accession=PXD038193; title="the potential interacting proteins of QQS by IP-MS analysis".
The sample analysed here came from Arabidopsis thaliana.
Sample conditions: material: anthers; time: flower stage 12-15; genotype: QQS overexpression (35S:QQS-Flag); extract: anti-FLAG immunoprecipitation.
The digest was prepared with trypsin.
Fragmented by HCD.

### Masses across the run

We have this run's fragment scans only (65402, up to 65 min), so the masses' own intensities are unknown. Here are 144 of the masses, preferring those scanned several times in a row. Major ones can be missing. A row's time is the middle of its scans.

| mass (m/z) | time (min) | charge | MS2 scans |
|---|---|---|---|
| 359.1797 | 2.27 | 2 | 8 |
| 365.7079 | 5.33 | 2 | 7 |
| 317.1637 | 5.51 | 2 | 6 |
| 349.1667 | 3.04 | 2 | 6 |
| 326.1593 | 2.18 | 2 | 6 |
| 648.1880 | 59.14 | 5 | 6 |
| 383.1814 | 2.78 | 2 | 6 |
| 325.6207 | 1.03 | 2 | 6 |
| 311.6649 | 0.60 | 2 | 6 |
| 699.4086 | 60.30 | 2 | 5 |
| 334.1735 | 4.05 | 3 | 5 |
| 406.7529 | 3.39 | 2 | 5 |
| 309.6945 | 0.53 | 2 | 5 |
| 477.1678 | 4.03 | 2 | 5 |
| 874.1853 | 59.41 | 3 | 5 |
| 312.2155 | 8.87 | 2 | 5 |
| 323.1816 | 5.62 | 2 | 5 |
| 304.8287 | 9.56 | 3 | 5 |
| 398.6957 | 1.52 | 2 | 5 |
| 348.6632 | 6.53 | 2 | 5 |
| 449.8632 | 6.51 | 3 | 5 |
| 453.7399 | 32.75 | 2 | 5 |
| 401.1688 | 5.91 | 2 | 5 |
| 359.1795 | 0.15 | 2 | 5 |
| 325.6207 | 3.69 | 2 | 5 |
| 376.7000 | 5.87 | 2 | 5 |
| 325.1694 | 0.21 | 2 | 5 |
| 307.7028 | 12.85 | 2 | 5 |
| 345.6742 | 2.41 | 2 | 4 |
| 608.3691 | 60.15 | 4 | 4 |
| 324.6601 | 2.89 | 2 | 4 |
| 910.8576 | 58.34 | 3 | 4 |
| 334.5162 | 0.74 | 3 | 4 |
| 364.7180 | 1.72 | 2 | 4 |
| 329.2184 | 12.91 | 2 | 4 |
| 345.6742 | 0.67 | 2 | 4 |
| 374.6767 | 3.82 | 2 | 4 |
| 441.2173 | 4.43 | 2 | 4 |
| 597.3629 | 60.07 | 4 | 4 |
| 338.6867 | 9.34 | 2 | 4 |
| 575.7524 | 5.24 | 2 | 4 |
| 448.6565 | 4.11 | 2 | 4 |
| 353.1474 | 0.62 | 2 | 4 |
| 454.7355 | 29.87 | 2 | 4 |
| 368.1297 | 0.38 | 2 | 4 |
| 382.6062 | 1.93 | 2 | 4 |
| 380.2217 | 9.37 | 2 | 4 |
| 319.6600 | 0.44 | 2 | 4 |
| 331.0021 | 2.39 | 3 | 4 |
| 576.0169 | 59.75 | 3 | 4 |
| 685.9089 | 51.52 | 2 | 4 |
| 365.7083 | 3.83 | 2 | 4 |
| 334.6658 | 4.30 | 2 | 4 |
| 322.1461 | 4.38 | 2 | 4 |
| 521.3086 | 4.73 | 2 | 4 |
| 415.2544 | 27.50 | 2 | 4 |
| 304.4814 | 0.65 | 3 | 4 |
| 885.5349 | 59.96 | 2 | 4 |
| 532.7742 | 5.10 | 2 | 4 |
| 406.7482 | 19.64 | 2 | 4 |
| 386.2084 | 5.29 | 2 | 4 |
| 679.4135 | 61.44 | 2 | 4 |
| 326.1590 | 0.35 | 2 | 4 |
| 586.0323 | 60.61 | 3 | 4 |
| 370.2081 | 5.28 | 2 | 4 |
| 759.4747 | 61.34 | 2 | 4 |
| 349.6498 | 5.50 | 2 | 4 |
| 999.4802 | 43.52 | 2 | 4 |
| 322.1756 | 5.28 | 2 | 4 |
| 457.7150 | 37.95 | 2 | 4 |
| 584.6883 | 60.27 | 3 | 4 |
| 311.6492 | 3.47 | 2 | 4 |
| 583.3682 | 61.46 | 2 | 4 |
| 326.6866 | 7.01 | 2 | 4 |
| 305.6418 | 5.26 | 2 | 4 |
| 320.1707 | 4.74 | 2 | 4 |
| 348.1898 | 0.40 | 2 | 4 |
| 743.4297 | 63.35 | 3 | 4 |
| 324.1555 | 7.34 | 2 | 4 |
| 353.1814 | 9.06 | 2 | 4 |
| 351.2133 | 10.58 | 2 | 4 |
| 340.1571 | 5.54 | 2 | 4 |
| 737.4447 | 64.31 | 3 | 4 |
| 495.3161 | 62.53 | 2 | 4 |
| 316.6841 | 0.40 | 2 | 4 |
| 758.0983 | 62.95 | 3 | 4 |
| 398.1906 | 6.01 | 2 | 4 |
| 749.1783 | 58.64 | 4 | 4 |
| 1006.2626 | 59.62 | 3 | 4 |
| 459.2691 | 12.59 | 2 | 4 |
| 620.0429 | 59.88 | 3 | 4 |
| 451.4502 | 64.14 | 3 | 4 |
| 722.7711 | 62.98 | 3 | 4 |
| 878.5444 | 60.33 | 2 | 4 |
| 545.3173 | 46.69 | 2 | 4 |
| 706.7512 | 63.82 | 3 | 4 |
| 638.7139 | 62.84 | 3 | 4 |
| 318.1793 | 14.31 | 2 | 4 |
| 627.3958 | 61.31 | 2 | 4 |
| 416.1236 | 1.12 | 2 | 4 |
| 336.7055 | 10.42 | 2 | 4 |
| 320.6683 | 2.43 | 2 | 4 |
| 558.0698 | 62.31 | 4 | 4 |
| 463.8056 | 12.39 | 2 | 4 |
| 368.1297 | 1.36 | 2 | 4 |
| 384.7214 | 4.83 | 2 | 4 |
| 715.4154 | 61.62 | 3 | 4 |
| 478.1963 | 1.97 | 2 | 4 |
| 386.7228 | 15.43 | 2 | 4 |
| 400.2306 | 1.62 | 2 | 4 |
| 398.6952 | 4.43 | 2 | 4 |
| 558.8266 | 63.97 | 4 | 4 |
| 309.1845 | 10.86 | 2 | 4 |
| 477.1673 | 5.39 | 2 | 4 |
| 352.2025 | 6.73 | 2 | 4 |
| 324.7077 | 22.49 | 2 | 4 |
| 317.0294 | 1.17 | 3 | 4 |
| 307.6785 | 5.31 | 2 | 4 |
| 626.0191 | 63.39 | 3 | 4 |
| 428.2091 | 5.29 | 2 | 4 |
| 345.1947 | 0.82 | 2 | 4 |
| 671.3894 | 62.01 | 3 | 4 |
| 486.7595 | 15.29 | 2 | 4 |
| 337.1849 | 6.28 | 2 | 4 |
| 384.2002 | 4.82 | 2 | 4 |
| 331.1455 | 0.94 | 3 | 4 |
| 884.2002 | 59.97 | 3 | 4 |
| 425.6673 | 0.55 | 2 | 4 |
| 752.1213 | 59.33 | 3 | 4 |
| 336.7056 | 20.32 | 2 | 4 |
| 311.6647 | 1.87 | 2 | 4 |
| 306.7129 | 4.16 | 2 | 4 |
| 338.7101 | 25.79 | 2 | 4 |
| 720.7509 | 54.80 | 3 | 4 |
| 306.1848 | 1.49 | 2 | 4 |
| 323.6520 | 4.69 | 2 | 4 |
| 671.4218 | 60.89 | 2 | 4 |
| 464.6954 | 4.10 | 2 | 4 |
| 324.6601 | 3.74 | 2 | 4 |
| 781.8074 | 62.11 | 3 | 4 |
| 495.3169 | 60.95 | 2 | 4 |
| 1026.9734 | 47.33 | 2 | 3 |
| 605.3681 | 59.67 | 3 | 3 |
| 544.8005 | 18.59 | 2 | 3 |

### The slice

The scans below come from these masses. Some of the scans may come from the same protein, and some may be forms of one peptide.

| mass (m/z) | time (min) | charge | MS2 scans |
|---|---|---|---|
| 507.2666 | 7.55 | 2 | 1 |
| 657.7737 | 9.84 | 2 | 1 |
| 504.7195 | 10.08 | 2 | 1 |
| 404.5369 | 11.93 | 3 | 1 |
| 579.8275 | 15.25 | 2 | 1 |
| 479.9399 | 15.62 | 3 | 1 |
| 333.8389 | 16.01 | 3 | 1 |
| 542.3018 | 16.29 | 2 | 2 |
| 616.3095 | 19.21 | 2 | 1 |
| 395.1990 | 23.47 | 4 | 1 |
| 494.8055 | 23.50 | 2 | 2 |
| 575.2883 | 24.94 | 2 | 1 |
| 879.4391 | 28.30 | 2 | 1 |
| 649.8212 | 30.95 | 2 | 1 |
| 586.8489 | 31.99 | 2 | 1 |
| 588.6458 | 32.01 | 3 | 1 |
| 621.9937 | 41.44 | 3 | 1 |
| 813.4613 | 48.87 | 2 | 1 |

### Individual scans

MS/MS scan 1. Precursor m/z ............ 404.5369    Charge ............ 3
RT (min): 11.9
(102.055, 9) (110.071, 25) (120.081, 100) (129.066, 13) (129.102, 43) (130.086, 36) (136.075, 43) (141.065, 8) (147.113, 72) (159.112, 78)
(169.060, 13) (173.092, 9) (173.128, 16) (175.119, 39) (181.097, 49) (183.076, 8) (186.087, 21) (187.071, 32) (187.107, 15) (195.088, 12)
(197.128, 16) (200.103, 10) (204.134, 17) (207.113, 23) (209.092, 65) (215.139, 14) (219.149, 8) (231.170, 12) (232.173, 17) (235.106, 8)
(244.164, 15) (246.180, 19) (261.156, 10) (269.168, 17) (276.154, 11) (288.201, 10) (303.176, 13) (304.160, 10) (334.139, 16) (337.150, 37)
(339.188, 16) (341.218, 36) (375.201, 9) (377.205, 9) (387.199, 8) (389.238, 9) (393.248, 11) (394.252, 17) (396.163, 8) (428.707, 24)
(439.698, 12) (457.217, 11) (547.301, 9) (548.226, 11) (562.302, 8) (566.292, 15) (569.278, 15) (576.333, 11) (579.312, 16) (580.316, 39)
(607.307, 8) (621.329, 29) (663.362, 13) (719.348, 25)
Sequence: GQLGHGDMIQR
ID confidence: 0.90
Alternatives: none in contention
Fragment ions:
(102.055, 9)(n/a) (110.071, 25)(immonium H) (120.081, 100)(n/a) (129.066, 13)(n/a) (129.102, 43)(n/a) (130.086, 36)(n/a) (136.075, 43)(n/a) (141.065, 8)(n/a) (147.113, 72)(n/a) (159.112, 78)(n/a)
(169.060, 13)(b2-NH3) (173.092, 9)(n/a) (173.128, 16)(n/a) (175.119, 39)(y1) (181.097, 49)(n/a) (183.076, 8)(n/a) (186.087, 21)(b2) (187.071, 32)(n/a) (187.107, 15)(n/a) (195.088, 12)(n/a)
(197.128, 16)(n/a) (200.103, 10)(n/a) (204.134, 17)(n/a) (207.113, 23)(n/a) (209.092, 65)(n/a) (215.139, 14)(n/a) (219.149, 8)(n/a) (231.170, 12)(n/a) (232.173, 17)(n/a) (235.106, 8)(n/a)
(244.164, 15)(n/a) (246.180, 19)(n/a) (261.156, 10)(n/a) (269.168, 17)(n/a) (276.154, 11)(n/a) (288.201, 10)(n/a) (303.176, 13)(y2) (304.160, 10)(n/a) (334.139, 16)(n/a) (337.150, 37)(n/a)
(339.188, 16)(n/a) (341.218, 36)(n/a) (375.201, 9)(n/a) (377.205, 9)(n/a) (387.199, 8)(n/a) (389.238, 9)(n/a) (393.248, 11)(n/a) (394.252, 17)(n/a) (396.163, 8)(n/a) (428.707, 24)(y7++)
(439.698, 12)(n/a) (457.217, 11)(y8++) (547.301, 9)(y4) (548.226, 11)(n/a) (562.302, 8)(n/a) (566.292, 15)(n/a) (569.278, 15)(y10-NH3++) (576.333, 11)(n/a) (579.312, 16)(n/a) (580.316, 39)(n/a)
(607.307, 8)(n/a) (621.329, 29)(n/a) (663.362, 13)(n/a) (719.348, 25)(y6)

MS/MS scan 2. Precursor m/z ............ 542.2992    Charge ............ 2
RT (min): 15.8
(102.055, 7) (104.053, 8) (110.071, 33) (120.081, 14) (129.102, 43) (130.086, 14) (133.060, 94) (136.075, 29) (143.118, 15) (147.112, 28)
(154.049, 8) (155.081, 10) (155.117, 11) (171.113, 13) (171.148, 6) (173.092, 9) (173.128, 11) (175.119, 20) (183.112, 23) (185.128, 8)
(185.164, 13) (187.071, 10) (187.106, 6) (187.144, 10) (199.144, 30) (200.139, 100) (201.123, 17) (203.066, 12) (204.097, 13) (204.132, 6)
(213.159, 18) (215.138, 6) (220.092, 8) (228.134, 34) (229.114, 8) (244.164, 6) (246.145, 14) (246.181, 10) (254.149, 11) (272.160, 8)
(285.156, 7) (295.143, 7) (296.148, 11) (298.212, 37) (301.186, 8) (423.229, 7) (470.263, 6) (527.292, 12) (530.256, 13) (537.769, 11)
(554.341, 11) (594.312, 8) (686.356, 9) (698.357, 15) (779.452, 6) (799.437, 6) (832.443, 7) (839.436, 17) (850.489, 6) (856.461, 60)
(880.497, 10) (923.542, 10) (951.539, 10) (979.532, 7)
Sequence: NLGLRPGATAN
ID confidence: 0.99
Alternatives: none in contention
Fragment ions:
(102.055, 7)(n/a) (104.053, 8)(n/a) (110.071, 33)(n/a) (120.081, 14)(n/a) (129.102, 43)(n/a) (130.086, 14)(n/a) (133.060, 94)(y1) (136.075, 29)(n/a) (143.118, 15)(n/a) (147.112, 28)(n/a)
(154.049, 8)(n/a) (155.081, 10)(n/a) (155.117, 11)(n/a) (171.113, 13)(n/a) (171.148, 6)(n/a) (173.092, 9)(n/a) (173.128, 11)(n/a) (175.119, 20)(n/a) (183.112, 23)(n/a) (185.128, 8)(n/a)
(185.164, 13)(n/a) (187.071, 10)(y2-NH3) (187.106, 6)(n/a) (187.144, 10)(n/a) (199.144, 30)(n/a) (200.139, 100)(a2) (201.123, 17)(n/a) (203.066, 12)(n/a) (204.097, 13)(y2) (204.132, 6)(n/a)
(213.159, 18)(n/a) (215.138, 6)(n/a) (220.092, 8)(n/a) (228.134, 34)(b2) (229.114, 8)(n/a) (244.164, 6)(n/a) (246.145, 14)(n/a) (246.181, 10)(n/a) (254.149, 11)(n/a) (272.160, 8)(n/a)
(285.156, 7)(b3) (295.143, 7)(n/a) (296.148, 11)(n/a) (298.212, 37)(n/a) (301.186, 8)(n/a) (423.229, 7)(n/a) (470.263, 6)(n/a) (527.292, 12)(n/a) (530.256, 13)(y6) (537.769, 11)(n/a)
(554.341, 11)(b5) (594.312, 8)(n/a) (686.356, 9)(y7) (698.357, 15)(n/a) (779.452, 6)(b8) (799.437, 6)(y8) (832.443, 7)(n/a) (839.436, 17)(y9-NH3) (850.489, 6)(n/a) (856.461, 60)(y9)
(880.497, 10)(b9) (923.542, 10)(a10) (951.539, 10)(b10) (979.532, 7)(n/a)

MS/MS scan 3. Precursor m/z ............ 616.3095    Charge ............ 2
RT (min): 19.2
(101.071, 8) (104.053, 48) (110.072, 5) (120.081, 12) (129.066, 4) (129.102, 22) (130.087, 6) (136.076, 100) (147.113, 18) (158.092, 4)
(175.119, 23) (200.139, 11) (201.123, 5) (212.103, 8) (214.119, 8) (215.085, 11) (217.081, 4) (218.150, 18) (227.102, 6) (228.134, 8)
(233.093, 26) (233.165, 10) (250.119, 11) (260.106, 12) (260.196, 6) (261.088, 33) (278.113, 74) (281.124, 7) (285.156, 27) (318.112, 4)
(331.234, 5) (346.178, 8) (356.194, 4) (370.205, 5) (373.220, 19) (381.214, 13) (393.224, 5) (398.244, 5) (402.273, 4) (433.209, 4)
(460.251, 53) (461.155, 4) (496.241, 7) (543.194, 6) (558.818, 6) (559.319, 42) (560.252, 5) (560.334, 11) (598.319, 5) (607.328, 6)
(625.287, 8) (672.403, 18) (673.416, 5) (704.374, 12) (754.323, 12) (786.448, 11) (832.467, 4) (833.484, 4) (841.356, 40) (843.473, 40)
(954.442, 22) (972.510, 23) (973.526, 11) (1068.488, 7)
Sequence: GAMEGNLVSPTR
ID confidence: 0.99
Alternatives: none in contention
Fragment ions:
(101.071, 8)(a2) (104.053, 48)(immonium M) (110.072, 5)(n/a) (120.081, 12)(n/a) (129.066, 4)(b2) (129.102, 22)(n/a) (130.087, 6)(n/a) (136.076, 100)(n/a) (147.113, 18)(n/a) (158.092, 4)(y1-NH3)
(175.119, 23)(y1) (200.139, 11)(n/a) (201.123, 5)(n/a) (212.103, 8)(n/a) (214.119, 8)(n/a) (215.085, 11)(n/a) (217.081, 4)(n/a) (218.150, 18)(n/a) (227.102, 6)(n/a) (228.134, 8)(n/a)
(233.093, 26)(n/a) (233.165, 10)(n/a) (250.119, 11)(n/a) (260.106, 12)(b3) (260.196, 6)(n/a) (261.088, 33)(n/a) (278.113, 74)(n/a) (281.124, 7)(n/a) (285.156, 27)(int(GNL)) (318.112, 4)(int(MEG))
(331.234, 5)(n/a) (346.178, 8)(n/a) (356.194, 4)(y3-NH3) (370.205, 5)(n/a) (373.220, 19)(y3) (381.214, 13)(n/a) (393.224, 5)(n/a) (398.244, 5)(n/a) (402.273, 4)(n/a) (433.209, 4)(n/a)
(460.251, 53)(y4) (461.155, 4)(n/a) (496.241, 7)(n/a) (543.194, 6)(n/a) (558.818, 6)(n/a) (559.319, 42)(y5) (560.252, 5)(n/a) (560.334, 11)(n/a) (598.319, 5)(n/a) (607.328, 6)(n/a)
(625.287, 8)(n/a) (672.403, 18)(y6) (673.416, 5)(n/a) (704.374, 12)(n/a) (754.323, 12)(n/a) (786.448, 11)(y7) (832.467, 4)(n/a) (833.484, 4)(n/a) (841.356, 40)(n/a) (843.473, 40)(y8)
(954.442, 22)(n/a) (972.510, 23)(y9) (973.526, 11)(n/a) (1068.488, 7)(n/a)

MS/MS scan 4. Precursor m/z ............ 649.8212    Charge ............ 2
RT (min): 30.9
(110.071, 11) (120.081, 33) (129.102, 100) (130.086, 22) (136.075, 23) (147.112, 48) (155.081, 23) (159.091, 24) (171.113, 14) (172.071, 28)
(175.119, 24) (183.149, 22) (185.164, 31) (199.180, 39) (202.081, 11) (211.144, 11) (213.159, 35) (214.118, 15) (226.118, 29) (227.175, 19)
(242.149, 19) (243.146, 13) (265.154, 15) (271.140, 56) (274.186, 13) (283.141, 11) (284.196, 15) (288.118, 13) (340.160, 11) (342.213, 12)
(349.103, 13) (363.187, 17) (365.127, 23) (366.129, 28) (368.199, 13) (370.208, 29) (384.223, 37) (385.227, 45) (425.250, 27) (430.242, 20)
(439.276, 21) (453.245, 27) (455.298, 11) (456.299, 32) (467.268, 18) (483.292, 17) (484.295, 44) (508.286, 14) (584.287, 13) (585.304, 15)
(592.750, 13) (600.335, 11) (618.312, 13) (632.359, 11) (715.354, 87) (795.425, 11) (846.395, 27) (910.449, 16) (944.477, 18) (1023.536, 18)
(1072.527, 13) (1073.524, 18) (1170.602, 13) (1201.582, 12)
Sequence: PGAGGLMPGMPGTR
ID confidence: 0.99
Alternatives: none in contention
Fragment ions:
(110.071, 11)(n/a) (120.081, 33)(n/a) (129.102, 100)(n/a) (130.086, 22)(n/a) (136.075, 23)(n/a) (147.112, 48)(n/a) (155.081, 23)(b2) (159.091, 24)(n/a) (171.113, 14)(n/a) (172.071, 28)(n/a)
(175.119, 24)(y1) (183.149, 22)(n/a) (185.164, 31)(n/a) (199.180, 39)(n/a) (202.081, 11)(n/a) (211.144, 11)(n/a) (213.159, 35)(n/a) (214.118, 15)(n/a) (226.118, 29)(b3) (227.175, 19)(n/a)
(242.149, 19)(n/a) (243.146, 13)(n/a) (265.154, 15)(n/a) (271.140, 56)(n/a) (274.186, 13)(n/a) (283.141, 11)(b4) (284.196, 15)(n/a) (288.118, 13)(n/a) (340.160, 11)(b5) (342.213, 12)(n/a)
(349.103, 13)(n/a) (363.187, 17)(n/a) (365.127, 23)(n/a) (366.129, 28)(n/a) (368.199, 13)(n/a) (370.208, 29)(n/a) (384.223, 37)(n/a) (385.227, 45)(n/a) (425.250, 27)(a6) (430.242, 20)(y4)
(439.276, 21)(n/a) (453.245, 27)(b6) (455.298, 11)(n/a) (456.299, 32)(n/a) (467.268, 18)(n/a) (483.292, 17)(n/a) (484.295, 44)(n/a) (508.286, 14)(n/a) (584.287, 13)(b7) (585.304, 15)(n/a)
(592.750, 13)(n/a) (600.335, 11)(n/a) (618.312, 13)(n/a) (632.359, 11)(n/a) (715.354, 87)(y7) (795.425, 11)(n/a) (846.395, 27)(y8) (910.449, 16)(n/a) (944.477, 18)(n/a) (1023.536, 18)(n/a)
(1072.527, 13)(n/a) (1073.524, 18)(y11) (1170.602, 13)(n/a) (1201.582, 12)(y13)

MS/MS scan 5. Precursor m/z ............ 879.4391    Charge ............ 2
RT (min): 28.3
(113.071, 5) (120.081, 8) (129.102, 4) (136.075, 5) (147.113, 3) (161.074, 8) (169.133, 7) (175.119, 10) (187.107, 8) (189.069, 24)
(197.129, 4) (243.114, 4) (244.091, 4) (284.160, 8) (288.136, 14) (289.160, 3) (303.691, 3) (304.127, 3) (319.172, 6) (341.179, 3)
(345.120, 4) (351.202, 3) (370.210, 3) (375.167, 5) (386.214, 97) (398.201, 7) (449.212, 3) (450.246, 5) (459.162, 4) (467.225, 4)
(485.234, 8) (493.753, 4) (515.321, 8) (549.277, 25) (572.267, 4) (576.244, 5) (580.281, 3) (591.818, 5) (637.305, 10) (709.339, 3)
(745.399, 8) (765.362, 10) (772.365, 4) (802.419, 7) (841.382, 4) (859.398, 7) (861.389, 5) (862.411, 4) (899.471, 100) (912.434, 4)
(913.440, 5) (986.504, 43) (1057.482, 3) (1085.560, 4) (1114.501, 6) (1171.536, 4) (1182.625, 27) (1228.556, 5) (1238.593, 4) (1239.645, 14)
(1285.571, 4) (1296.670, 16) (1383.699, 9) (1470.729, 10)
Sequence: GMVSSGGPVSPGPVYPGGR
ID confidence: 0.99
Alternatives: none in contention
Fragment ions:
(113.071, 5)(n/a) (120.081, 8)(n/a) (129.102, 4)(n/a) (136.075, 5)(immonium Y) (147.113, 3)(n/a) (161.074, 8)(a2) (169.133, 7)(int(PV-CO)) (175.119, 10)(y1) (187.107, 8)(int(VS)) (189.069, 24)(b2)
(197.129, 4)(int(PV)) (243.114, 4)(n/a) (244.091, 4)(n/a) (284.160, 8)(int(PVS)) (288.136, 14)(b3) (289.160, 3)(y3) (303.691, 3)(n/a) (304.127, 3)(n/a) (319.172, 6)(n/a) (341.179, 3)(int(GPVS))
(345.120, 4)(n/a) (351.202, 3)(int(PGPV)) (370.210, 3)(n/a) (375.167, 5)(b4) (386.214, 97)(y4) (398.201, 7)(n/a) (449.212, 3)(n/a) (450.246, 5)(n/a) (459.162, 4)(n/a) (467.225, 4)(n/a)
(485.234, 8)(n/a) (493.753, 4)(y10++) (515.321, 8)(n/a) (549.277, 25)(y5) (572.267, 4)(n/a) (576.244, 5)(b7) (580.281, 3)(n/a) (591.818, 5)(y12++) (637.305, 10)(n/a) (709.339, 3)(n/a)
(745.399, 8)(y7) (765.362, 10)(n/a) (772.365, 4)(b9) (802.419, 7)(y8) (841.382, 4)(b10-H2O) (859.398, 7)(b10) (861.389, 5)(n/a) (862.411, 4)(n/a) (899.471, 100)(y9) (912.434, 4)(n/a)
(913.440, 5)(n/a) (986.504, 43)(y10) (1057.482, 3)(n/a) (1085.560, 4)(n/a) (1114.501, 6)(n/a) (1171.536, 4)(n/a) (1182.625, 27)(y12) (1228.556, 5)(n/a) (1238.593, 4)(n/a) (1239.645, 14)(y13)
(1285.571, 4)(n/a) (1296.670, 16)(y14) (1383.699, 9)(y15) (1470.729, 10)(y16)

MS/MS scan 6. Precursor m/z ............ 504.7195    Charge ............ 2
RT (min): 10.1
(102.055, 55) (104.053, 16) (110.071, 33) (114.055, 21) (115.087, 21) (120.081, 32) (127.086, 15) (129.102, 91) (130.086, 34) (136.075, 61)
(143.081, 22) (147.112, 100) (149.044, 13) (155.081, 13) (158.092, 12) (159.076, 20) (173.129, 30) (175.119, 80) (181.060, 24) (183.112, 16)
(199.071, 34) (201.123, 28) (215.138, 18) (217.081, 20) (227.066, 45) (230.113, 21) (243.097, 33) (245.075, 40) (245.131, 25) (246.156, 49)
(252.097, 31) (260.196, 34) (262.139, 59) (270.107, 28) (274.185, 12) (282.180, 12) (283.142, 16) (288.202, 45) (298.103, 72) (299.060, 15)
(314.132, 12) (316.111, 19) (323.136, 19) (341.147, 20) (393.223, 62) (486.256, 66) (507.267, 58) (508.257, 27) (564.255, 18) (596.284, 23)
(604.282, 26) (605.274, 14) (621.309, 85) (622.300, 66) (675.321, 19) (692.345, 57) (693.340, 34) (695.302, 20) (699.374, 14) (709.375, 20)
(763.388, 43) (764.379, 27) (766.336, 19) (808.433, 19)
Sequence: [+42.0106]-AEAMNSSEK
ID confidence: 0.90
Alternatives: none in contention
Fragment ions:
(102.055, 55)(immonium E) (104.053, 16)(immonium M) (110.071, 33)(n/a) (114.055, 21)(b1) (115.087, 21)(n/a) (120.081, 32)(n/a) (127.086, 15)(n/a) (129.102, 91)(y1-H2O) (130.086, 34)(y1-NH3) (136.075, 61)(n/a)
(143.081, 22)(n/a) (147.112, 100)(y1) (149.044, 13)(n/a) (155.081, 13)(n/a) (158.092, 12)(n/a) (159.076, 20)(n/a) (173.129, 30)(n/a) (175.119, 80)(n/a) (181.060, 24)(n/a) (183.112, 16)(n/a)
(199.071, 34)(n/a) (201.123, 28)(n/a) (215.138, 18)(n/a) (217.081, 20)(n/a) (227.066, 45)(n/a) (230.113, 21)(n/a) (243.097, 33)(b2) (245.075, 40)(n/a) (245.131, 25)(n/a) (246.156, 49)(n/a)
(252.097, 31)(n/a) (260.196, 34)(n/a) (262.139, 59)(n/a) (270.107, 28)(n/a) (274.185, 12)(n/a) (282.180, 12)(n/a) (283.142, 16)(n/a) (288.202, 45)(n/a) (298.103, 72)(n/a) (299.060, 15)(n/a)
(314.132, 12)(b3) (316.111, 19)(n/a) (323.136, 19)(n/a) (341.147, 20)(n/a) (393.223, 62)(n/a) (486.256, 66)(n/a) (507.267, 58)(n/a) (508.257, 27)(n/a) (564.255, 18)(y5) (596.284, 23)(n/a)
(604.282, 26)(n/a) (605.274, 14)(n/a) (621.309, 85)(n/a) (622.300, 66)(n/a) (675.321, 19)(n/a) (692.345, 57)(n/a) (693.340, 34)(n/a) (695.302, 20)(y6) (699.374, 14)(n/a) (709.375, 20)(n/a)
(763.388, 43)(n/a) (764.379, 27)(n/a) (766.336, 19)(y7) (808.433, 19)(n/a)
Another precursor seems to contribute: EDAANNFAR [z=2] - 175.119 = y1, 245.075 = b2, 246.156 = y2, 316.111 = b3, 393.223 = y3, 507.267 = y4, 621.309 = y5, 692.345 = y6, 763.388 = y7

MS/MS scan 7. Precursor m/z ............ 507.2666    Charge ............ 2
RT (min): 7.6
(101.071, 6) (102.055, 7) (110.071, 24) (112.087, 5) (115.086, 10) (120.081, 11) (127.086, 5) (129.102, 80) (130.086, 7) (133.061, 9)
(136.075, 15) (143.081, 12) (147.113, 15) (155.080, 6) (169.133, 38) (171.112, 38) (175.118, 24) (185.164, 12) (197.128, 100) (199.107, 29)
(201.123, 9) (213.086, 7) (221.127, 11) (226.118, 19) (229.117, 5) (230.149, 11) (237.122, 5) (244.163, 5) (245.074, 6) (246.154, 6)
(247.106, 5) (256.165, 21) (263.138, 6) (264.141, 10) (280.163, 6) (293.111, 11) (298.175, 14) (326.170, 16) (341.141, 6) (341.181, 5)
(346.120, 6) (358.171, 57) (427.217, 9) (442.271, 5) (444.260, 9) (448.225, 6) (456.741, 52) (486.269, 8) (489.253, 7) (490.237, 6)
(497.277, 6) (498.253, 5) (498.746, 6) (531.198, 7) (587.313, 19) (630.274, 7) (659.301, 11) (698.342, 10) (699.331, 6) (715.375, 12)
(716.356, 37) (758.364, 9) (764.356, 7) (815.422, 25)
Sequence: TPVETKPQN
ID confidence: 0.99
Alternatives: none in contention
Fragment ions:
(101.071, 6)(immonium Q) (102.055, 7)(immonium E) (110.071, 24)(n/a) (112.087, 5)(n/a) (115.086, 10)(n/a) (120.081, 11)(n/a) (127.086, 5)(n/a) (129.102, 80)(n/a) (130.086, 7)(n/a) (133.061, 9)(y1)
(136.075, 15)(n/a) (143.081, 12)(n/a) (147.113, 15)(n/a) (155.080, 6)(n/a) (169.133, 38)(n/a) (171.112, 38)(a2) (175.118, 24)(n/a) (185.164, 12)(n/a) (197.128, 100)(n/a) (199.107, 29)(b2)
(201.123, 9)(n/a) (213.086, 7)(n/a) (221.127, 11)(n/a) (226.118, 19)(n/a) (229.117, 5)(n/a) (230.149, 11)(n/a) (237.122, 5)(n/a) (244.163, 5)(n/a) (245.074, 6)(n/a) (246.154, 6)(n/a)
(247.106, 5)(n/a) (256.165, 21)(n/a) (263.138, 6)(n/a) (264.141, 10)(n/a) (280.163, 6)(b3-H2O) (293.111, 11)(n/a) (298.175, 14)(b3) (326.170, 16)(int(PVE)) (341.141, 6)(y3-NH3) (341.181, 5)(n/a)
(346.120, 6)(n/a) (358.171, 57)(y3) (427.217, 9)(b4) (442.271, 5)(n/a) (444.260, 9)(n/a) (448.225, 6)(y8-NH3++) (456.741, 52)(y8++) (486.269, 8)(y4) (489.253, 7)(n/a) (490.237, 6)(n/a)
(497.277, 6)(n/a) (498.253, 5)(n/a) (498.746, 6)(n/a) (531.198, 7)(n/a) (587.313, 19)(y5) (630.274, 7)(n/a) (659.301, 11)(n/a) (698.342, 10)(y6-H2O) (699.331, 6)(y6-NH3) (715.375, 12)(n/a)
(716.356, 37)(y6) (758.364, 9)(n/a) (764.356, 7)(n/a) (815.422, 25)(y7)

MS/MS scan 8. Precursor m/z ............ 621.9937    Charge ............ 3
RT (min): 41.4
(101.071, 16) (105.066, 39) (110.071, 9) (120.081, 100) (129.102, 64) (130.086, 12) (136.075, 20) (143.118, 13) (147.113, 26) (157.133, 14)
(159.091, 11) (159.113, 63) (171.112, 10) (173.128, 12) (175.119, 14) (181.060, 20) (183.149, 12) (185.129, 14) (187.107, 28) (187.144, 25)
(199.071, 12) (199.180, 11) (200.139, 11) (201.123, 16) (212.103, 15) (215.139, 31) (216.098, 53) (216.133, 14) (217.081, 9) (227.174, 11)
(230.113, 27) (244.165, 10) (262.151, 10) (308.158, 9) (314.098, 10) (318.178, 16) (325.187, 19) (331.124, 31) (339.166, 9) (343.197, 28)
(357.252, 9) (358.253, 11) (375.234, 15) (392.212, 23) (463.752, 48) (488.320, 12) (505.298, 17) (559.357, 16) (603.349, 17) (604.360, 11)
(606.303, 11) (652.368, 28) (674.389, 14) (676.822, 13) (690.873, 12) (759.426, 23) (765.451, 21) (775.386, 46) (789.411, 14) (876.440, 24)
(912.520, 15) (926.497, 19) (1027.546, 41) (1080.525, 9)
Sequence: VSKPPQFGFSDDALISR
ID confidence: 0.99
Alternatives: none in contention
Fragment ions:
(101.071, 16)(immonium Q) (105.066, 39)(n/a) (110.071, 9)(n/a) (120.081, 100)(immonium F) (129.102, 64)(n/a) (130.086, 12)(n/a) (136.075, 20)(n/a) (143.118, 13)(n/a) (147.113, 26)(n/a) (157.133, 14)(n/a)
(159.091, 11)(n/a) (159.113, 63)(a2) (171.112, 10)(n/a) (173.128, 12)(n/a) (175.119, 14)(y1) (181.060, 20)(n/a) (183.149, 12)(n/a) (185.129, 14)(n/a) (187.107, 28)(b2) (187.144, 25)(n/a)
(199.071, 12)(n/a) (199.180, 11)(n/a) (200.139, 11)(n/a) (201.123, 16)(n/a) (212.103, 15)(n/a) (215.139, 31)(n/a) (216.098, 53)(n/a) (216.133, 14)(n/a) (217.081, 9)(n/a) (227.174, 11)(n/a)
(230.113, 27)(n/a) (244.165, 10)(n/a) (262.151, 10)(y2) (308.158, 9)(n/a) (314.098, 10)(n/a) (318.178, 16)(n/a) (325.187, 19)(n/a) (331.124, 31)(n/a) (339.166, 9)(n/a) (343.197, 28)(n/a)
(357.252, 9)(n/a) (358.253, 11)(n/a) (375.234, 15)(y3) (392.212, 23)(n/a) (463.752, 48)(n/a) (488.320, 12)(y4) (505.298, 17)(n/a) (559.357, 16)(y5) (603.349, 17)(n/a) (604.360, 11)(n/a)
(606.303, 11)(n/a) (652.368, 28)(n/a) (674.389, 14)(y6) (676.822, 13)(n/a) (690.873, 12)(n/a) (759.426, 23)(n/a) (765.451, 21)(n/a) (775.386, 46)(y14++) (789.411, 14)(y7) (876.440, 24)(y8)
(912.520, 15)(n/a) (926.497, 19)(n/a) (1027.546, 41)(n/a) (1080.525, 9)(y10)
Another precursor seems to contribute: SQDFLFISGTK [z=2] - 147.113 = y1, 216.098 = b2, 331.124 = b3, 392.212 = y4, 505.298 = y5, 652.368 = y6, 765.451 = y7, 912.520 = y8, 1027.546 = y9

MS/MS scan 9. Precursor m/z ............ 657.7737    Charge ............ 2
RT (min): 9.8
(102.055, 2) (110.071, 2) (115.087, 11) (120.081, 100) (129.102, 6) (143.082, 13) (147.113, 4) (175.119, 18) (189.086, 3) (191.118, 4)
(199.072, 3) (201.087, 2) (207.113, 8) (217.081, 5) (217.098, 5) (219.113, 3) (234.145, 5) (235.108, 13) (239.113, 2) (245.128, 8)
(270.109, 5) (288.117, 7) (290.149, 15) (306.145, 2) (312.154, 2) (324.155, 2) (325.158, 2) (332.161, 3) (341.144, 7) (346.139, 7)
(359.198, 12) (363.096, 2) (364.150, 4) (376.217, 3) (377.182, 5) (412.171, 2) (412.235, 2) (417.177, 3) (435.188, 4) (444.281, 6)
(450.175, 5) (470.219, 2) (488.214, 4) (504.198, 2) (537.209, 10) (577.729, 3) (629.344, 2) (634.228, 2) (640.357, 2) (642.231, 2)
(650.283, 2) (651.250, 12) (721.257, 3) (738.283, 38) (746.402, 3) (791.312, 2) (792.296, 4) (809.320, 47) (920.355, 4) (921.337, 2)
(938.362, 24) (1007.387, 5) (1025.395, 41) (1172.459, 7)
Sequence: AAFSEASNSC[+57.0215]DR
ID confidence: 0.99
Alternatives: none in contention
Fragment ions:
(102.055, 2)(immonium E) (110.071, 2)(n/a) (115.087, 11)(a2) (120.081, 100)(immonium F) (129.102, 6)(n/a) (143.082, 13)(b2) (147.113, 4)(n/a) (175.119, 18)(y1) (189.086, 3)(int(SE-CO)) (191.118, 4)(int(AF-CO))
(199.072, 3)(int(SE-H2O)) (201.087, 2)(int(EA)) (207.113, 8)(int(FS-CO)) (217.081, 5)(int(SE)) (217.098, 5)(int(FS-H2O)) (219.113, 3)(int(AF)) (234.145, 5)(n/a) (235.108, 13)(int(FS)) (239.113, 2)(n/a) (245.128, 8)(n/a)
(270.109, 5)(int(SEA-H2O)) (288.117, 7)(int(SEA)) (290.149, 15)(b3) (306.145, 2)(int(AFS)) (312.154, 2)(n/a) (324.155, 2)(n/a) (325.158, 2)(n/a) (332.161, 3)(n/a) (341.144, 7)(n/a) (346.139, 7)(int(FSE-H2O))
(359.198, 12)(n/a) (363.096, 2)(int(SC[+57.0215]D)) (364.150, 4)(int(FSE)) (376.217, 3)(n/a) (377.182, 5)(b4) (412.171, 2)(n/a) (412.235, 2)(n/a) (417.177, 3)(n/a) (435.188, 4)(int(AFSE)) (444.281, 6)(n/a)
(450.175, 5)(y3) (470.219, 2)(n/a) (488.214, 4)(b5-H2O) (504.198, 2)(y9-H2O++) (537.209, 10)(y4) (577.729, 3)(y10-H2O++) (629.344, 2)(n/a) (634.228, 2)(y5-NH3) (640.357, 2)(n/a) (642.231, 2)(n/a)
(650.283, 2)(n/a) (651.250, 12)(y5) (721.257, 3)(y6-NH3) (738.283, 38)(y6) (746.402, 3)(n/a) (791.312, 2)(y7-H2O) (792.296, 4)(y7-NH3) (809.320, 47)(y7) (920.355, 4)(y8-H2O) (921.337, 2)(y8-NH3)
(938.362, 24)(y8) (1007.387, 5)(b10-H2O) (1025.395, 41)(b10) (1172.459, 7)(y10)

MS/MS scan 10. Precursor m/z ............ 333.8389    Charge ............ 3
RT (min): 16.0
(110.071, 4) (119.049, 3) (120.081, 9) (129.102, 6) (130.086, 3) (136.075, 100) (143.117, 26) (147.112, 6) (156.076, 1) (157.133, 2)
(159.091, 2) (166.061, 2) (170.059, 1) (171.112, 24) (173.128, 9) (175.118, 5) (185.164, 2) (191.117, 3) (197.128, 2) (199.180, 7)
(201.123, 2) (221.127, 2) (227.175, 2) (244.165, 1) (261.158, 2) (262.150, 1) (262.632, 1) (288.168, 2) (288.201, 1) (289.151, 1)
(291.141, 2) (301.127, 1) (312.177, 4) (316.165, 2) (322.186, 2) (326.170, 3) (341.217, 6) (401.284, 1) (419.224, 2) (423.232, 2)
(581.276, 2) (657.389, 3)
Sequence: SLAFGPDHR
ID confidence: 0.99
Alternatives: none in contention
Fragment ions:
(110.071, 4)(immonium H) (119.049, 3)(n/a) (120.081, 9)(immonium F) (129.102, 6)(n/a) (130.086, 3)(n/a) (136.075, 100)(n/a) (143.117, 26)(n/a) (147.112, 6)(n/a) (156.076, 1)(n/a) (157.133, 2)(n/a)
(159.091, 2)(n/a) (166.061, 2)(n/a) (170.059, 1)(n/a) (171.112, 24)(n/a) (173.128, 9)(a2) (175.118, 5)(y1) (185.164, 2)(n/a) (191.117, 3)(n/a) (197.128, 2)(n/a) (199.180, 7)(n/a)
(201.123, 2)(b2) (221.127, 2)(n/a) (227.175, 2)(n/a) (244.165, 1)(a3) (261.158, 2)(n/a) (262.150, 1)(n/a) (262.632, 1)(y4++) (288.168, 2)(n/a) (288.201, 1)(n/a) (289.151, 1)(n/a)
(291.141, 2)(y5++) (301.127, 1)(n/a) (312.177, 4)(y2) (316.165, 2)(n/a) (322.186, 2)(n/a) (326.170, 3)(n/a) (341.217, 6)(n/a) (401.284, 1)(n/a) (419.224, 2)(b4) (423.232, 2)(n/a)
(581.276, 2)(y5) (657.389, 3)(n/a)

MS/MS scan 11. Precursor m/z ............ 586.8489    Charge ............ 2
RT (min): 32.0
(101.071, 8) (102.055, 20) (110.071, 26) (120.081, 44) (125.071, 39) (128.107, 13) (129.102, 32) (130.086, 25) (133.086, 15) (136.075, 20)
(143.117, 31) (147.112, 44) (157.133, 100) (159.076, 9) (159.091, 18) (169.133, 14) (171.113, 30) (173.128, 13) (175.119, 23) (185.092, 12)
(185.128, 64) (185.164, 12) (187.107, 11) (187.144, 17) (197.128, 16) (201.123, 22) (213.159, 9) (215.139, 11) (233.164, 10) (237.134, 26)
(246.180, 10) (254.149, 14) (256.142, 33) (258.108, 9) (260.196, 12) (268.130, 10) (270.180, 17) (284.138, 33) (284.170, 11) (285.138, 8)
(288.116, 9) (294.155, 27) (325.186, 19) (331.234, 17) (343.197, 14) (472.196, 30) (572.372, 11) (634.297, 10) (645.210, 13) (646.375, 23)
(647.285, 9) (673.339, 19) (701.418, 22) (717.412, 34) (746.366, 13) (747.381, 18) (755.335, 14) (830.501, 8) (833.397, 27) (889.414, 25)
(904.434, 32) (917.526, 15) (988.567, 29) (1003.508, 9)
Sequence: AIASLAGETIVK
ID confidence: 0.99
Alternatives: none in contention
Fragment ions:
(101.071, 8)(n/a) (102.055, 20)(immonium E) (110.071, 26)(n/a) (120.081, 44)(n/a) (125.071, 39)(n/a) (128.107, 13)(n/a) (129.102, 32)(y1-H2O) (130.086, 25)(y1-NH3) (133.086, 15)(n/a) (136.075, 20)(n/a)
(143.117, 31)(n/a) (147.112, 44)(y1) (157.133, 100)(a2) (159.076, 9)(n/a) (159.091, 18)(n/a) (169.133, 14)(n/a) (171.113, 30)(n/a) (173.128, 13)(n/a) (175.119, 23)(n/a) (185.092, 12)(n/a)
(185.128, 64)(b2) (185.164, 12)(n/a) (187.107, 11)(n/a) (187.144, 17)(n/a) (197.128, 16)(n/a) (201.123, 22)(n/a) (213.159, 9)(n/a) (215.139, 11)(n/a) (233.164, 10)(n/a) (237.134, 26)(n/a)
(246.180, 10)(y2) (254.149, 14)(n/a) (256.142, 33)(n/a) (258.108, 9)(int(AGE)) (260.196, 12)(n/a) (268.130, 10)(n/a) (270.180, 17)(n/a) (284.138, 33)(n/a) (284.170, 11)(n/a) (285.138, 8)(n/a)
(288.116, 9)(int(GET)) (294.155, 27)(n/a) (325.186, 19)(b4-H2O) (331.234, 17)(n/a) (343.197, 14)(b4) (472.196, 30)(n/a) (572.372, 11)(n/a) (634.297, 10)(n/a) (645.210, 13)(n/a) (646.375, 23)(y6)
(647.285, 9)(n/a) (673.339, 19)(n/a) (701.418, 22)(n/a) (717.412, 34)(y7) (746.366, 13)(n/a) (747.381, 18)(n/a) (755.335, 14)(n/a) (830.501, 8)(y8) (833.397, 27)(n/a) (889.414, 25)(n/a)
(904.434, 32)(n/a) (917.526, 15)(y9) (988.567, 29)(y10) (1003.508, 9)(n/a)

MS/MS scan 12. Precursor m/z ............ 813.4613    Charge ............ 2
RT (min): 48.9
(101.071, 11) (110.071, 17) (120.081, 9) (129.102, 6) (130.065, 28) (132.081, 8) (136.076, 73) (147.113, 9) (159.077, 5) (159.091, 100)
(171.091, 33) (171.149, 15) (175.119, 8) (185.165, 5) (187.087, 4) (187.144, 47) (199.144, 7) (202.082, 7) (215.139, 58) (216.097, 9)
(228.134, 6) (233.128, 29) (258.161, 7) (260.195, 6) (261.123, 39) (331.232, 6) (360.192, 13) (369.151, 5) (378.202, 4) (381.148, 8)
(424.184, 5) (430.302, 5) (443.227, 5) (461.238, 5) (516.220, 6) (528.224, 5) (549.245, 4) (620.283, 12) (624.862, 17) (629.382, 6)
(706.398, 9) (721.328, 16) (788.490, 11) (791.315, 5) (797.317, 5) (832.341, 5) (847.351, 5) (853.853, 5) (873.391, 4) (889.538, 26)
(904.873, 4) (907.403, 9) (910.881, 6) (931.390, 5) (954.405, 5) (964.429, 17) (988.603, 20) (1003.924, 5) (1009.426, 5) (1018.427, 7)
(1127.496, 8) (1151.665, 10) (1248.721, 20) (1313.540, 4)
Sequence: TLYPYVTGTSIVAIK
ID confidence: 0.99
Alternatives: none in contention
Fragment ions:
(101.071, 11)(n/a) (110.071, 17)(n/a) (120.081, 9)(n/a) (129.102, 6)(y1-H2O) (130.065, 28)(n/a) (132.081, 8)(n/a) (136.076, 73)(immonium Y) (147.113, 9)(y1) (159.077, 5)(n/a) (159.091, 100)(n/a)
(171.091, 33)(n/a) (171.149, 15)(n/a) (175.119, 8)(n/a) (185.165, 5)(n/a) (187.087, 4)(n/a) (187.144, 47)(a2) (199.144, 7)(n/a) (202.082, 7)(n/a) (215.139, 58)(b2) (216.097, 9)(n/a)
(228.134, 6)(n/a) (233.128, 29)(n/a) (258.161, 7)(n/a) (260.195, 6)(y2) (261.123, 39)(n/a) (331.232, 6)(y3) (360.192, 13)(b3-H2O) (369.151, 5)(n/a) (378.202, 4)(b3) (381.148, 8)(n/a)
(424.184, 5)(int(YPY)) (430.302, 5)(y4) (443.227, 5)(n/a) (461.238, 5)(int(PYVT)) (516.220, 6)(n/a) (528.224, 5)(n/a) (549.245, 4)(n/a) (620.283, 12)(n/a) (624.862, 17)(y12++) (629.382, 6)(n/a)
(706.398, 9)(y13++) (721.328, 16)(n/a) (788.490, 11)(y8) (791.315, 5)(n/a) (797.317, 5)(n/a) (832.341, 5)(n/a) (847.351, 5)(n/a) (853.853, 5)(n/a) (873.391, 4)(n/a) (889.538, 26)(y9)
(904.873, 4)(n/a) (907.403, 9)(n/a) (910.881, 6)(n/a) (931.390, 5)(n/a) (954.405, 5)(n/a) (964.429, 17)(n/a) (988.603, 20)(y10) (1003.924, 5)(n/a) (1009.426, 5)(n/a) (1018.427, 7)(n/a)
(1127.496, 8)(n/a) (1151.665, 10)(y11) (1248.721, 20)(y12) (1313.540, 4)(n/a)

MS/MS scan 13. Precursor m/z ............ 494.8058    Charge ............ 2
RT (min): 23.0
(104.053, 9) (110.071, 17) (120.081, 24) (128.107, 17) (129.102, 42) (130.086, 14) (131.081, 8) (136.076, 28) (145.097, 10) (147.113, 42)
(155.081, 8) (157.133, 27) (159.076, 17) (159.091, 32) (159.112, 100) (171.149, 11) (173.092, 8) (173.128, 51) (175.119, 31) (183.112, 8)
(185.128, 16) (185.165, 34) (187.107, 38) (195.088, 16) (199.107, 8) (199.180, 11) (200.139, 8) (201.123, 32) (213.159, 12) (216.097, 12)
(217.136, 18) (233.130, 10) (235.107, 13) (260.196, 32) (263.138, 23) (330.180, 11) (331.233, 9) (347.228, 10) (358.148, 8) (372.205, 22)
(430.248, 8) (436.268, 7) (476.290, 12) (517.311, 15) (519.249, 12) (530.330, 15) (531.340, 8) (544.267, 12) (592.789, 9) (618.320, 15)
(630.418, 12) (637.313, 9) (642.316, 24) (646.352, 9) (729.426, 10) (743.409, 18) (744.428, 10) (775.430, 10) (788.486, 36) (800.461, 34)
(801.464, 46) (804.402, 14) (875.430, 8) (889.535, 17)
Relative to scan 12, the neutral mass is about 637.31 Da lighter. The peaks in common include scan 12's y1, y2, y3, y8 and y9.
Sequence: VTGTSIVAIK
ID confidence: 0.99
Alternatives: none in contention
Fragment ions:
(104.053, 9)(n/a) (110.071, 17)(n/a) (120.081, 24)(n/a) (128.107, 17)(n/a) (129.102, 42)(y1-H2O) (130.086, 14)(y1-NH3) (131.081, 8)(n/a) (136.076, 28)(n/a) (145.097, 10)(n/a) (147.113, 42)(y1)
(155.081, 8)(n/a) (157.133, 27)(n/a) (159.076, 17)(n/a) (159.091, 32)(n/a) (159.112, 100)(n/a) (171.149, 11)(n/a) (173.092, 8)(n/a) (173.128, 51)(a2) (175.119, 31)(n/a) (183.112, 8)(b2-H2O)
(185.128, 16)(n/a) (185.165, 34)(n/a) (187.107, 38)(n/a) (195.088, 16)(n/a) (199.107, 8)(n/a) (199.180, 11)(n/a) (200.139, 8)(n/a) (201.123, 32)(b2) (213.159, 12)(n/a) (216.097, 12)(n/a)
(217.136, 18)(n/a) (233.130, 10)(n/a) (235.107, 13)(n/a) (260.196, 32)(y2) (263.138, 23)(n/a) (330.180, 11)(n/a) (331.233, 9)(y3) (347.228, 10)(n/a) (358.148, 8)(n/a) (372.205, 22)(n/a)
(430.248, 8)(n/a) (436.268, 7)(y9-H2O++) (476.290, 12)(n/a) (517.311, 15)(n/a) (519.249, 12)(n/a) (530.330, 15)(n/a) (531.340, 8)(n/a) (544.267, 12)(n/a) (592.789, 9)(n/a) (618.320, 15)(n/a)
(630.418, 12)(y6) (637.313, 9)(n/a) (642.316, 24)(n/a) (646.352, 9)(n/a) (729.426, 10)(n/a) (743.409, 18)(n/a) (744.428, 10)(n/a) (775.430, 10)(n/a) (788.486, 36)(y8) (800.461, 34)(n/a)
(801.464, 46)(n/a) (804.402, 14)(n/a) (875.430, 8)(n/a) (889.535, 17)(y9)

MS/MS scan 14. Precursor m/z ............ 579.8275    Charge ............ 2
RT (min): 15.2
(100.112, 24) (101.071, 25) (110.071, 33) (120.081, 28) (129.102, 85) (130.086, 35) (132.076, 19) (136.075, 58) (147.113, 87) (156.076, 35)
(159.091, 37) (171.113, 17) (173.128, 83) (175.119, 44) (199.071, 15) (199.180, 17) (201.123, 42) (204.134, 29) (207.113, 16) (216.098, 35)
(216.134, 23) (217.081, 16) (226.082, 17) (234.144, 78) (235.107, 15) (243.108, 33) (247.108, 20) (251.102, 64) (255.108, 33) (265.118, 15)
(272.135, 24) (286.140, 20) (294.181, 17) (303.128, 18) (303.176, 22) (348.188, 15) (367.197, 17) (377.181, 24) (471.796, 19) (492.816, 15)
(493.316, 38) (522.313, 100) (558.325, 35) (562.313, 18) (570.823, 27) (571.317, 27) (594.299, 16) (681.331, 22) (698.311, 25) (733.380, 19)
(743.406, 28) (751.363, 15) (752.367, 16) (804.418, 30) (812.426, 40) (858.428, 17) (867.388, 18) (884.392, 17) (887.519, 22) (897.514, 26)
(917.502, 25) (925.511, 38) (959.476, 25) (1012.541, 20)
Sequence: DRPTVVSGLSK
ID confidence: 0.99
Alternatives: none in contention
Fragment ions:
(100.112, 24)(n/a) (101.071, 25)(n/a) (110.071, 33)(n/a) (120.081, 28)(n/a) (129.102, 85)(y1-H2O) (130.086, 35)(y1-NH3) (132.076, 19)(n/a) (136.075, 58)(n/a) (147.113, 87)(y1) (156.076, 35)(n/a)
(159.091, 37)(n/a) (171.113, 17)(n/a) (173.128, 83)(n/a) (175.119, 44)(n/a) (199.071, 15)(n/a) (199.180, 17)(n/a) (201.123, 42)(n/a) (204.134, 29)(n/a) (207.113, 16)(n/a) (216.098, 35)(n/a)
(216.134, 23)(y2-H2O) (217.081, 16)(n/a) (226.082, 17)(n/a) (234.144, 78)(y2) (235.107, 15)(n/a) (243.108, 33)(n/a) (247.108, 20)(n/a) (251.102, 64)(n/a) (255.108, 33)(b2-NH3) (265.118, 15)(n/a)
(272.135, 24)(b2) (286.140, 20)(n/a) (294.181, 17)(n/a) (303.128, 18)(n/a) (303.176, 22)(n/a) (348.188, 15)(n/a) (367.197, 17)(n/a) (377.181, 24)(n/a) (471.796, 19)(n/a) (492.816, 15)(n/a)
(493.316, 38)(n/a) (522.313, 100)(y10++) (558.325, 35)(n/a) (562.313, 18)(n/a) (570.823, 27)(precursor-H2O++) (571.317, 27)(precursor-NH3++) (594.299, 16)(n/a) (681.331, 22)(n/a) (698.311, 25)(n/a) (733.380, 19)(n/a)
(743.406, 28)(n/a) (751.363, 15)(n/a) (752.367, 16)(n/a) (804.418, 30)(n/a) (812.426, 40)(b8) (858.428, 17)(n/a) (867.388, 18)(n/a) (884.392, 17)(n/a) (887.519, 22)(y9) (897.514, 26)(a9)
(917.502, 25)(n/a) (925.511, 38)(b9) (959.476, 25)(n/a) (1012.541, 20)(b10)

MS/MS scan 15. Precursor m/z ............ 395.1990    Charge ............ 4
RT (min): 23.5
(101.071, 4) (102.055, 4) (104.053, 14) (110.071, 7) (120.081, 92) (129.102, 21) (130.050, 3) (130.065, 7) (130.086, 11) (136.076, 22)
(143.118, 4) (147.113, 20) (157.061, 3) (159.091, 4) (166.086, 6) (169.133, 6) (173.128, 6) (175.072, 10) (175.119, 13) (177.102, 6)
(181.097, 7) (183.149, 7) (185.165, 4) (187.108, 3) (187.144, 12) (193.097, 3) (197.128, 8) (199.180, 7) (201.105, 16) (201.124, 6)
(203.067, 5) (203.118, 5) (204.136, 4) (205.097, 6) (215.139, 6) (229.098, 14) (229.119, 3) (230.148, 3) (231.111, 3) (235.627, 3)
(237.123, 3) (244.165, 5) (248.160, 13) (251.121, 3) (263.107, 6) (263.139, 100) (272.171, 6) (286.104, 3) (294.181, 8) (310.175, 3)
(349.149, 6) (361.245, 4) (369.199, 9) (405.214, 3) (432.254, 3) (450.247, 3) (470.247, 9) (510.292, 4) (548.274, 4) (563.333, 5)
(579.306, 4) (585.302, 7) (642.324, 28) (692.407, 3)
Sequence: unknown

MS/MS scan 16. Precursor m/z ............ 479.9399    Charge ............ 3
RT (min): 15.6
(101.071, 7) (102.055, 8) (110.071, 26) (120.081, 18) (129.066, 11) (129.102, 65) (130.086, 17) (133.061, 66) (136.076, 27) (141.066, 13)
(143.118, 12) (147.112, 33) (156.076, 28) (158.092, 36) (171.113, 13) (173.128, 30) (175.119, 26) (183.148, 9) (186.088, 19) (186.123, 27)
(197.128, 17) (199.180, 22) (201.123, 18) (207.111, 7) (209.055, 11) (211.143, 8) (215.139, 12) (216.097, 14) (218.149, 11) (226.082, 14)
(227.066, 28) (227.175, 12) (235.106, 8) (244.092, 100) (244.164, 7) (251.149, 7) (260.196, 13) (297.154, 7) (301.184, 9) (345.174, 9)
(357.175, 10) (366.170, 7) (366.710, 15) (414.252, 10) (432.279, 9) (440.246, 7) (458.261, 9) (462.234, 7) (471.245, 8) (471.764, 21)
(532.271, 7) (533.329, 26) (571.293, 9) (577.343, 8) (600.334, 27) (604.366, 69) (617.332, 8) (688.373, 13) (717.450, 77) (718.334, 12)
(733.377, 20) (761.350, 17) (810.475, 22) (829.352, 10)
Sequence: NAGTVGKPLPGVEAK
ID confidence: 0.90
Alternatives: none in contention
Fragment ions:
(101.071, 7)(n/a) (102.055, 8)(immonium E) (110.071, 26)(n/a) (120.081, 18)(n/a) (129.066, 11)(n/a) (129.102, 65)(y1-H2O) (130.086, 17)(y1-NH3) (133.061, 66)(n/a) (136.076, 27)(n/a) (141.066, 13)(n/a)
(143.118, 12)(n/a) (147.112, 33)(y1) (156.076, 28)(n/a) (158.092, 36)(a2) (171.113, 13)(n/a) (173.128, 30)(n/a) (175.119, 26)(n/a) (183.148, 9)(n/a) (186.088, 19)(b2) (186.123, 27)(n/a)
(197.128, 17)(n/a) (199.180, 22)(n/a) (201.123, 18)(y2-NH3) (207.111, 7)(n/a) (209.055, 11)(n/a) (211.143, 8)(n/a) (215.139, 12)(n/a) (216.097, 14)(n/a) (218.149, 11)(y2) (226.082, 14)(b3-NH3)
(227.066, 28)(n/a) (227.175, 12)(n/a) (235.106, 8)(n/a) (244.092, 100)(n/a) (244.164, 7)(n/a) (251.149, 7)(n/a) (260.196, 13)(n/a) (297.154, 7)(n/a) (301.184, 9)(n/a) (345.174, 9)(n/a)
(357.175, 10)(n/a) (366.170, 7)(n/a) (366.710, 15)(n/a) (414.252, 10)(n/a) (432.279, 9)(n/a) (440.246, 7)(n/a) (458.261, 9)(n/a) (462.234, 7)(n/a) (471.245, 8)(n/a) (471.764, 21)(n/a)
(532.271, 7)(n/a) (533.329, 26)(n/a) (571.293, 9)(n/a) (577.343, 8)(n/a) (600.334, 27)(y6) (604.366, 69)(n/a) (617.332, 8)(n/a) (688.373, 13)(n/a) (717.450, 77)(n/a) (718.334, 12)(n/a)
(733.377, 20)(n/a) (761.350, 17)(n/a) (810.475, 22)(y8) (829.352, 10)(n/a)

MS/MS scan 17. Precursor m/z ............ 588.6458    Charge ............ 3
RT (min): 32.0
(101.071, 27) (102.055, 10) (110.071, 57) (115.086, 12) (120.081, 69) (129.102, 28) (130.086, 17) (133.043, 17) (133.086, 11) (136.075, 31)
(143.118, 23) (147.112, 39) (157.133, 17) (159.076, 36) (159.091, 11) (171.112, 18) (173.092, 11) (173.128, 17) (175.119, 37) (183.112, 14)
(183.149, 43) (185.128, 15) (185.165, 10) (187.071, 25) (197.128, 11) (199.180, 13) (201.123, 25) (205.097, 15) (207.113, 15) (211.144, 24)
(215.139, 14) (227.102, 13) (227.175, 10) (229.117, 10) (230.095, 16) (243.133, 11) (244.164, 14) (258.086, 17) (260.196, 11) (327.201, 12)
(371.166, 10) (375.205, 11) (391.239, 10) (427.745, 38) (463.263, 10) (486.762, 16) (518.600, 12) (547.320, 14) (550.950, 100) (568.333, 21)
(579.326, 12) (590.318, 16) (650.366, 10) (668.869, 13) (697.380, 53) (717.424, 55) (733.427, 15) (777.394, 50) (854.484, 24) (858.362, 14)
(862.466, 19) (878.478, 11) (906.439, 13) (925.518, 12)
Sequence: LPC[+57.0215]GGGSPLAHGLTTAVR
ID confidence: 0.99
Alternatives: none in contention
Fragment ions:
(101.071, 27)(n/a) (102.055, 10)(n/a) (110.071, 57)(immonium H) (115.086, 12)(n/a) (120.081, 69)(n/a) (129.102, 28)(n/a) (130.086, 17)(n/a) (133.043, 17)(immonium C(cam)) (133.086, 11)(n/a) (136.075, 31)(n/a)
(143.118, 23)(n/a) (147.112, 39)(n/a) (157.133, 17)(n/a) (159.076, 36)(n/a) (159.091, 11)(n/a) (171.112, 18)(n/a) (173.092, 11)(n/a) (173.128, 17)(n/a) (175.119, 37)(y1) (183.112, 14)(n/a)
(183.149, 43)(a2) (185.128, 15)(n/a) (185.165, 10)(n/a) (187.071, 25)(n/a) (197.128, 11)(n/a) (199.180, 13)(n/a) (201.123, 25)(n/a) (205.097, 15)(n/a) (207.113, 15)(n/a) (211.144, 24)(b2)
(215.139, 14)(n/a) (227.102, 13)(n/a) (227.175, 10)(n/a) (229.117, 10)(n/a) (230.095, 16)(n/a) (243.133, 11)(n/a) (244.164, 14)(n/a) (258.086, 17)(n/a) (260.196, 11)(n/a) (327.201, 12)(n/a)
(371.166, 10)(n/a) (375.205, 11)(n/a) (391.239, 10)(n/a) (427.745, 38)(y8++) (463.263, 10)(y9++) (486.762, 16)(n/a) (518.600, 12)(y16+++) (547.320, 14)(y5) (550.950, 100)(y17+++) (568.333, 21)(y11++)
(579.326, 12)(n/a) (590.318, 16)(n/a) (650.366, 10)(n/a) (668.869, 13)(y14++) (697.380, 53)(y15++) (717.424, 55)(y7) (733.427, 15)(n/a) (777.394, 50)(y16++) (854.484, 24)(y8) (858.362, 14)(n/a)
(862.466, 19)(n/a) (878.478, 11)(n/a) (906.439, 13)(n/a) (925.518, 12)(y9)

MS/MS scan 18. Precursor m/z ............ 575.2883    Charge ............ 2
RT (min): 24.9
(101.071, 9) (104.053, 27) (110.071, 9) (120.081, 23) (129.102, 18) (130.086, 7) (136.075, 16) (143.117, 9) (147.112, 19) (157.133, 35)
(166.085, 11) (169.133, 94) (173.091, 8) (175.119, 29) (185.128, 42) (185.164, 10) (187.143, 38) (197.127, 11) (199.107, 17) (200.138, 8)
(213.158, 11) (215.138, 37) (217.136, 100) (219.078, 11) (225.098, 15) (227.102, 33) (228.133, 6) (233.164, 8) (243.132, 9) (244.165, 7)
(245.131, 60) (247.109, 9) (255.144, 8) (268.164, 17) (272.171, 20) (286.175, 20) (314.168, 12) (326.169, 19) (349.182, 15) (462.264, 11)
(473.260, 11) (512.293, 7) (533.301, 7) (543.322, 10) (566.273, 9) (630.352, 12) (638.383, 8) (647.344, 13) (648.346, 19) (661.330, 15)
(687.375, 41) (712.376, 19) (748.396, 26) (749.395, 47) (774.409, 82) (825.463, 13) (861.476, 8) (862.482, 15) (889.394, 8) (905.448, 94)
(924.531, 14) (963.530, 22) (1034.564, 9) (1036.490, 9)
Sequence: LMMSGSSALPR
ID confidence: 0.90
Alternatives: none in contention
Fragment ions:
(101.071, 9)(n/a) (104.053, 27)(immonium M) (110.071, 9)(n/a) (120.081, 23)(n/a) (129.102, 18)(n/a) (130.086, 7)(n/a) (136.075, 16)(n/a) (143.117, 9)(n/a) (147.112, 19)(n/a) (157.133, 35)(n/a)
(166.085, 11)(n/a) (169.133, 94)(n/a) (173.091, 8)(n/a) (175.119, 29)(y1) (185.128, 42)(n/a) (185.164, 10)(n/a) (187.143, 38)(n/a) (197.127, 11)(n/a) (199.107, 17)(n/a) (200.138, 8)(n/a)
(213.158, 11)(n/a) (215.138, 37)(n/a) (217.136, 100)(a2) (219.078, 11)(n/a) (225.098, 15)(n/a) (227.102, 33)(n/a) (228.133, 6)(n/a) (233.164, 8)(n/a) (243.132, 9)(n/a) (244.165, 7)(n/a)
(245.131, 60)(b2) (247.109, 9)(n/a) (255.144, 8)(y2-NH3) (268.164, 17)(n/a) (272.171, 20)(y2) (286.175, 20)(n/a) (314.168, 12)(n/a) (326.169, 19)(n/a) (349.182, 15)(n/a) (462.264, 11)(n/a)
(473.260, 11)(n/a) (512.293, 7)(n/a) (533.301, 7)(n/a) (543.322, 10)(y5) (566.273, 9)(n/a) (630.352, 12)(y6) (638.383, 8)(n/a) (647.344, 13)(n/a) (648.346, 19)(n/a) (661.330, 15)(n/a)
(687.375, 41)(y7) (712.376, 19)(n/a) (748.396, 26)(n/a) (749.395, 47)(n/a) (774.409, 82)(y8) (825.463, 13)(n/a) (861.476, 8)(n/a) (862.482, 15)(n/a) (889.394, 8)(n/a) (905.448, 94)(y9)
(924.531, 14)(n/a) (963.530, 22)(n/a) (1034.564, 9)(n/a) (1036.490, 9)(y10)

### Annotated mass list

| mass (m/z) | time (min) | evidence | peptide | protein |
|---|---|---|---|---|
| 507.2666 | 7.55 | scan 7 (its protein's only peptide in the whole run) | TPVETKPQN | XXT5 (rests on one peptide) |
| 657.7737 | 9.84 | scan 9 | AAFSEASNSC[+57.0215]DR | AAE13 |
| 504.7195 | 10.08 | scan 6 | [+42.0106]-AEAMNSSEK | Regulator of chromosome condensation (RCC1) family protein (F4HQZ1) |
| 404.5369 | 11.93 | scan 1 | GQLGHGDMIQR | Regulator of chromosome condensation (RCC1) family protein (F4HQZ1) |
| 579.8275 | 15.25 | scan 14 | DRPTVVSGLSK | Regulator of chromosome condensation (RCC1) family protein (F4HQZ1) |
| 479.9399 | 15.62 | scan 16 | NAGTVGKPLPGVEAK | AAE13 |
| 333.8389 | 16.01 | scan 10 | SLAFGPDHR | ARC6 |
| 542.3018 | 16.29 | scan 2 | NLGLRPGATAN | EIF(ISO)4G1 |
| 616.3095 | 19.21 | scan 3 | GAMEGNLVSPTR | Regulator of chromosome condensation (RCC1) family protein (F4HQZ1) |
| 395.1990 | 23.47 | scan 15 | unknown | - |
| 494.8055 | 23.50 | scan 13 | VTGTSIVAIK | PBG1 |
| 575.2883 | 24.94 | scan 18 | LMMSGSSALPR | AAE13 |
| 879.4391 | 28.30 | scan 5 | GMVSSGGPVSPGPVYPGGR | EIF(ISO)4G1 |
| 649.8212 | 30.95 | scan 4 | PGAGGLMPGMPGTR | EIF(ISO)4G1 |
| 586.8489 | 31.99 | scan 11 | AIASLAGETIVK | Regulator of chromosome condensation (RCC1) family protein (F4HQZ1) |
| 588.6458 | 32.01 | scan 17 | LPC[+57.0215]GGGSPLAHGLTTAVR | CHLD |
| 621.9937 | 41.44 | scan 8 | VSKPPQFGFSDDALISR | ARC6 |
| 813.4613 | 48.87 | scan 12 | TLYPYVTGTSIVAIK | PBG1 |

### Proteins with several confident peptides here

- Scans 1, 3, 6, 11 and 14: 5 peptides of Regulator of chromosome condensation (RCC1) family protein (At1g19880, F4HQZ1). These scans cover residues 2-10, 38-49, 88-109 and 228-239 of its 538 residues.
- Scans 2, 4 and 5: 3 peptides of Eukaryotic translation initiation factor isoform 4G-1 (EIF(ISO)4G1, Q93ZT6). These scans cover residues 464-474 and 478-510 of its 780 residues.
- Scans 8 and 10: 2 peptides of Protein ACCUMULATION AND REPLICATION OF CHLOROPLASTS 6, chloroplastic (ARC6, Q9FIG9). These scans cover residues 113-129 and 691-699 of its 801 residues.
- Scans 9, 16 and 18: 3 peptides of Malonate--CoA ligase (AAE13, Q8H151). These scans cover residues 70-81, 371-381 and 417-431 of its 608 residues.
- Scans 12 and 13: 2 peptides of Proteasome subunit beta type-4 (PBG1, Q7DLR9). These scans cover residues 24-38 of its 246 residues.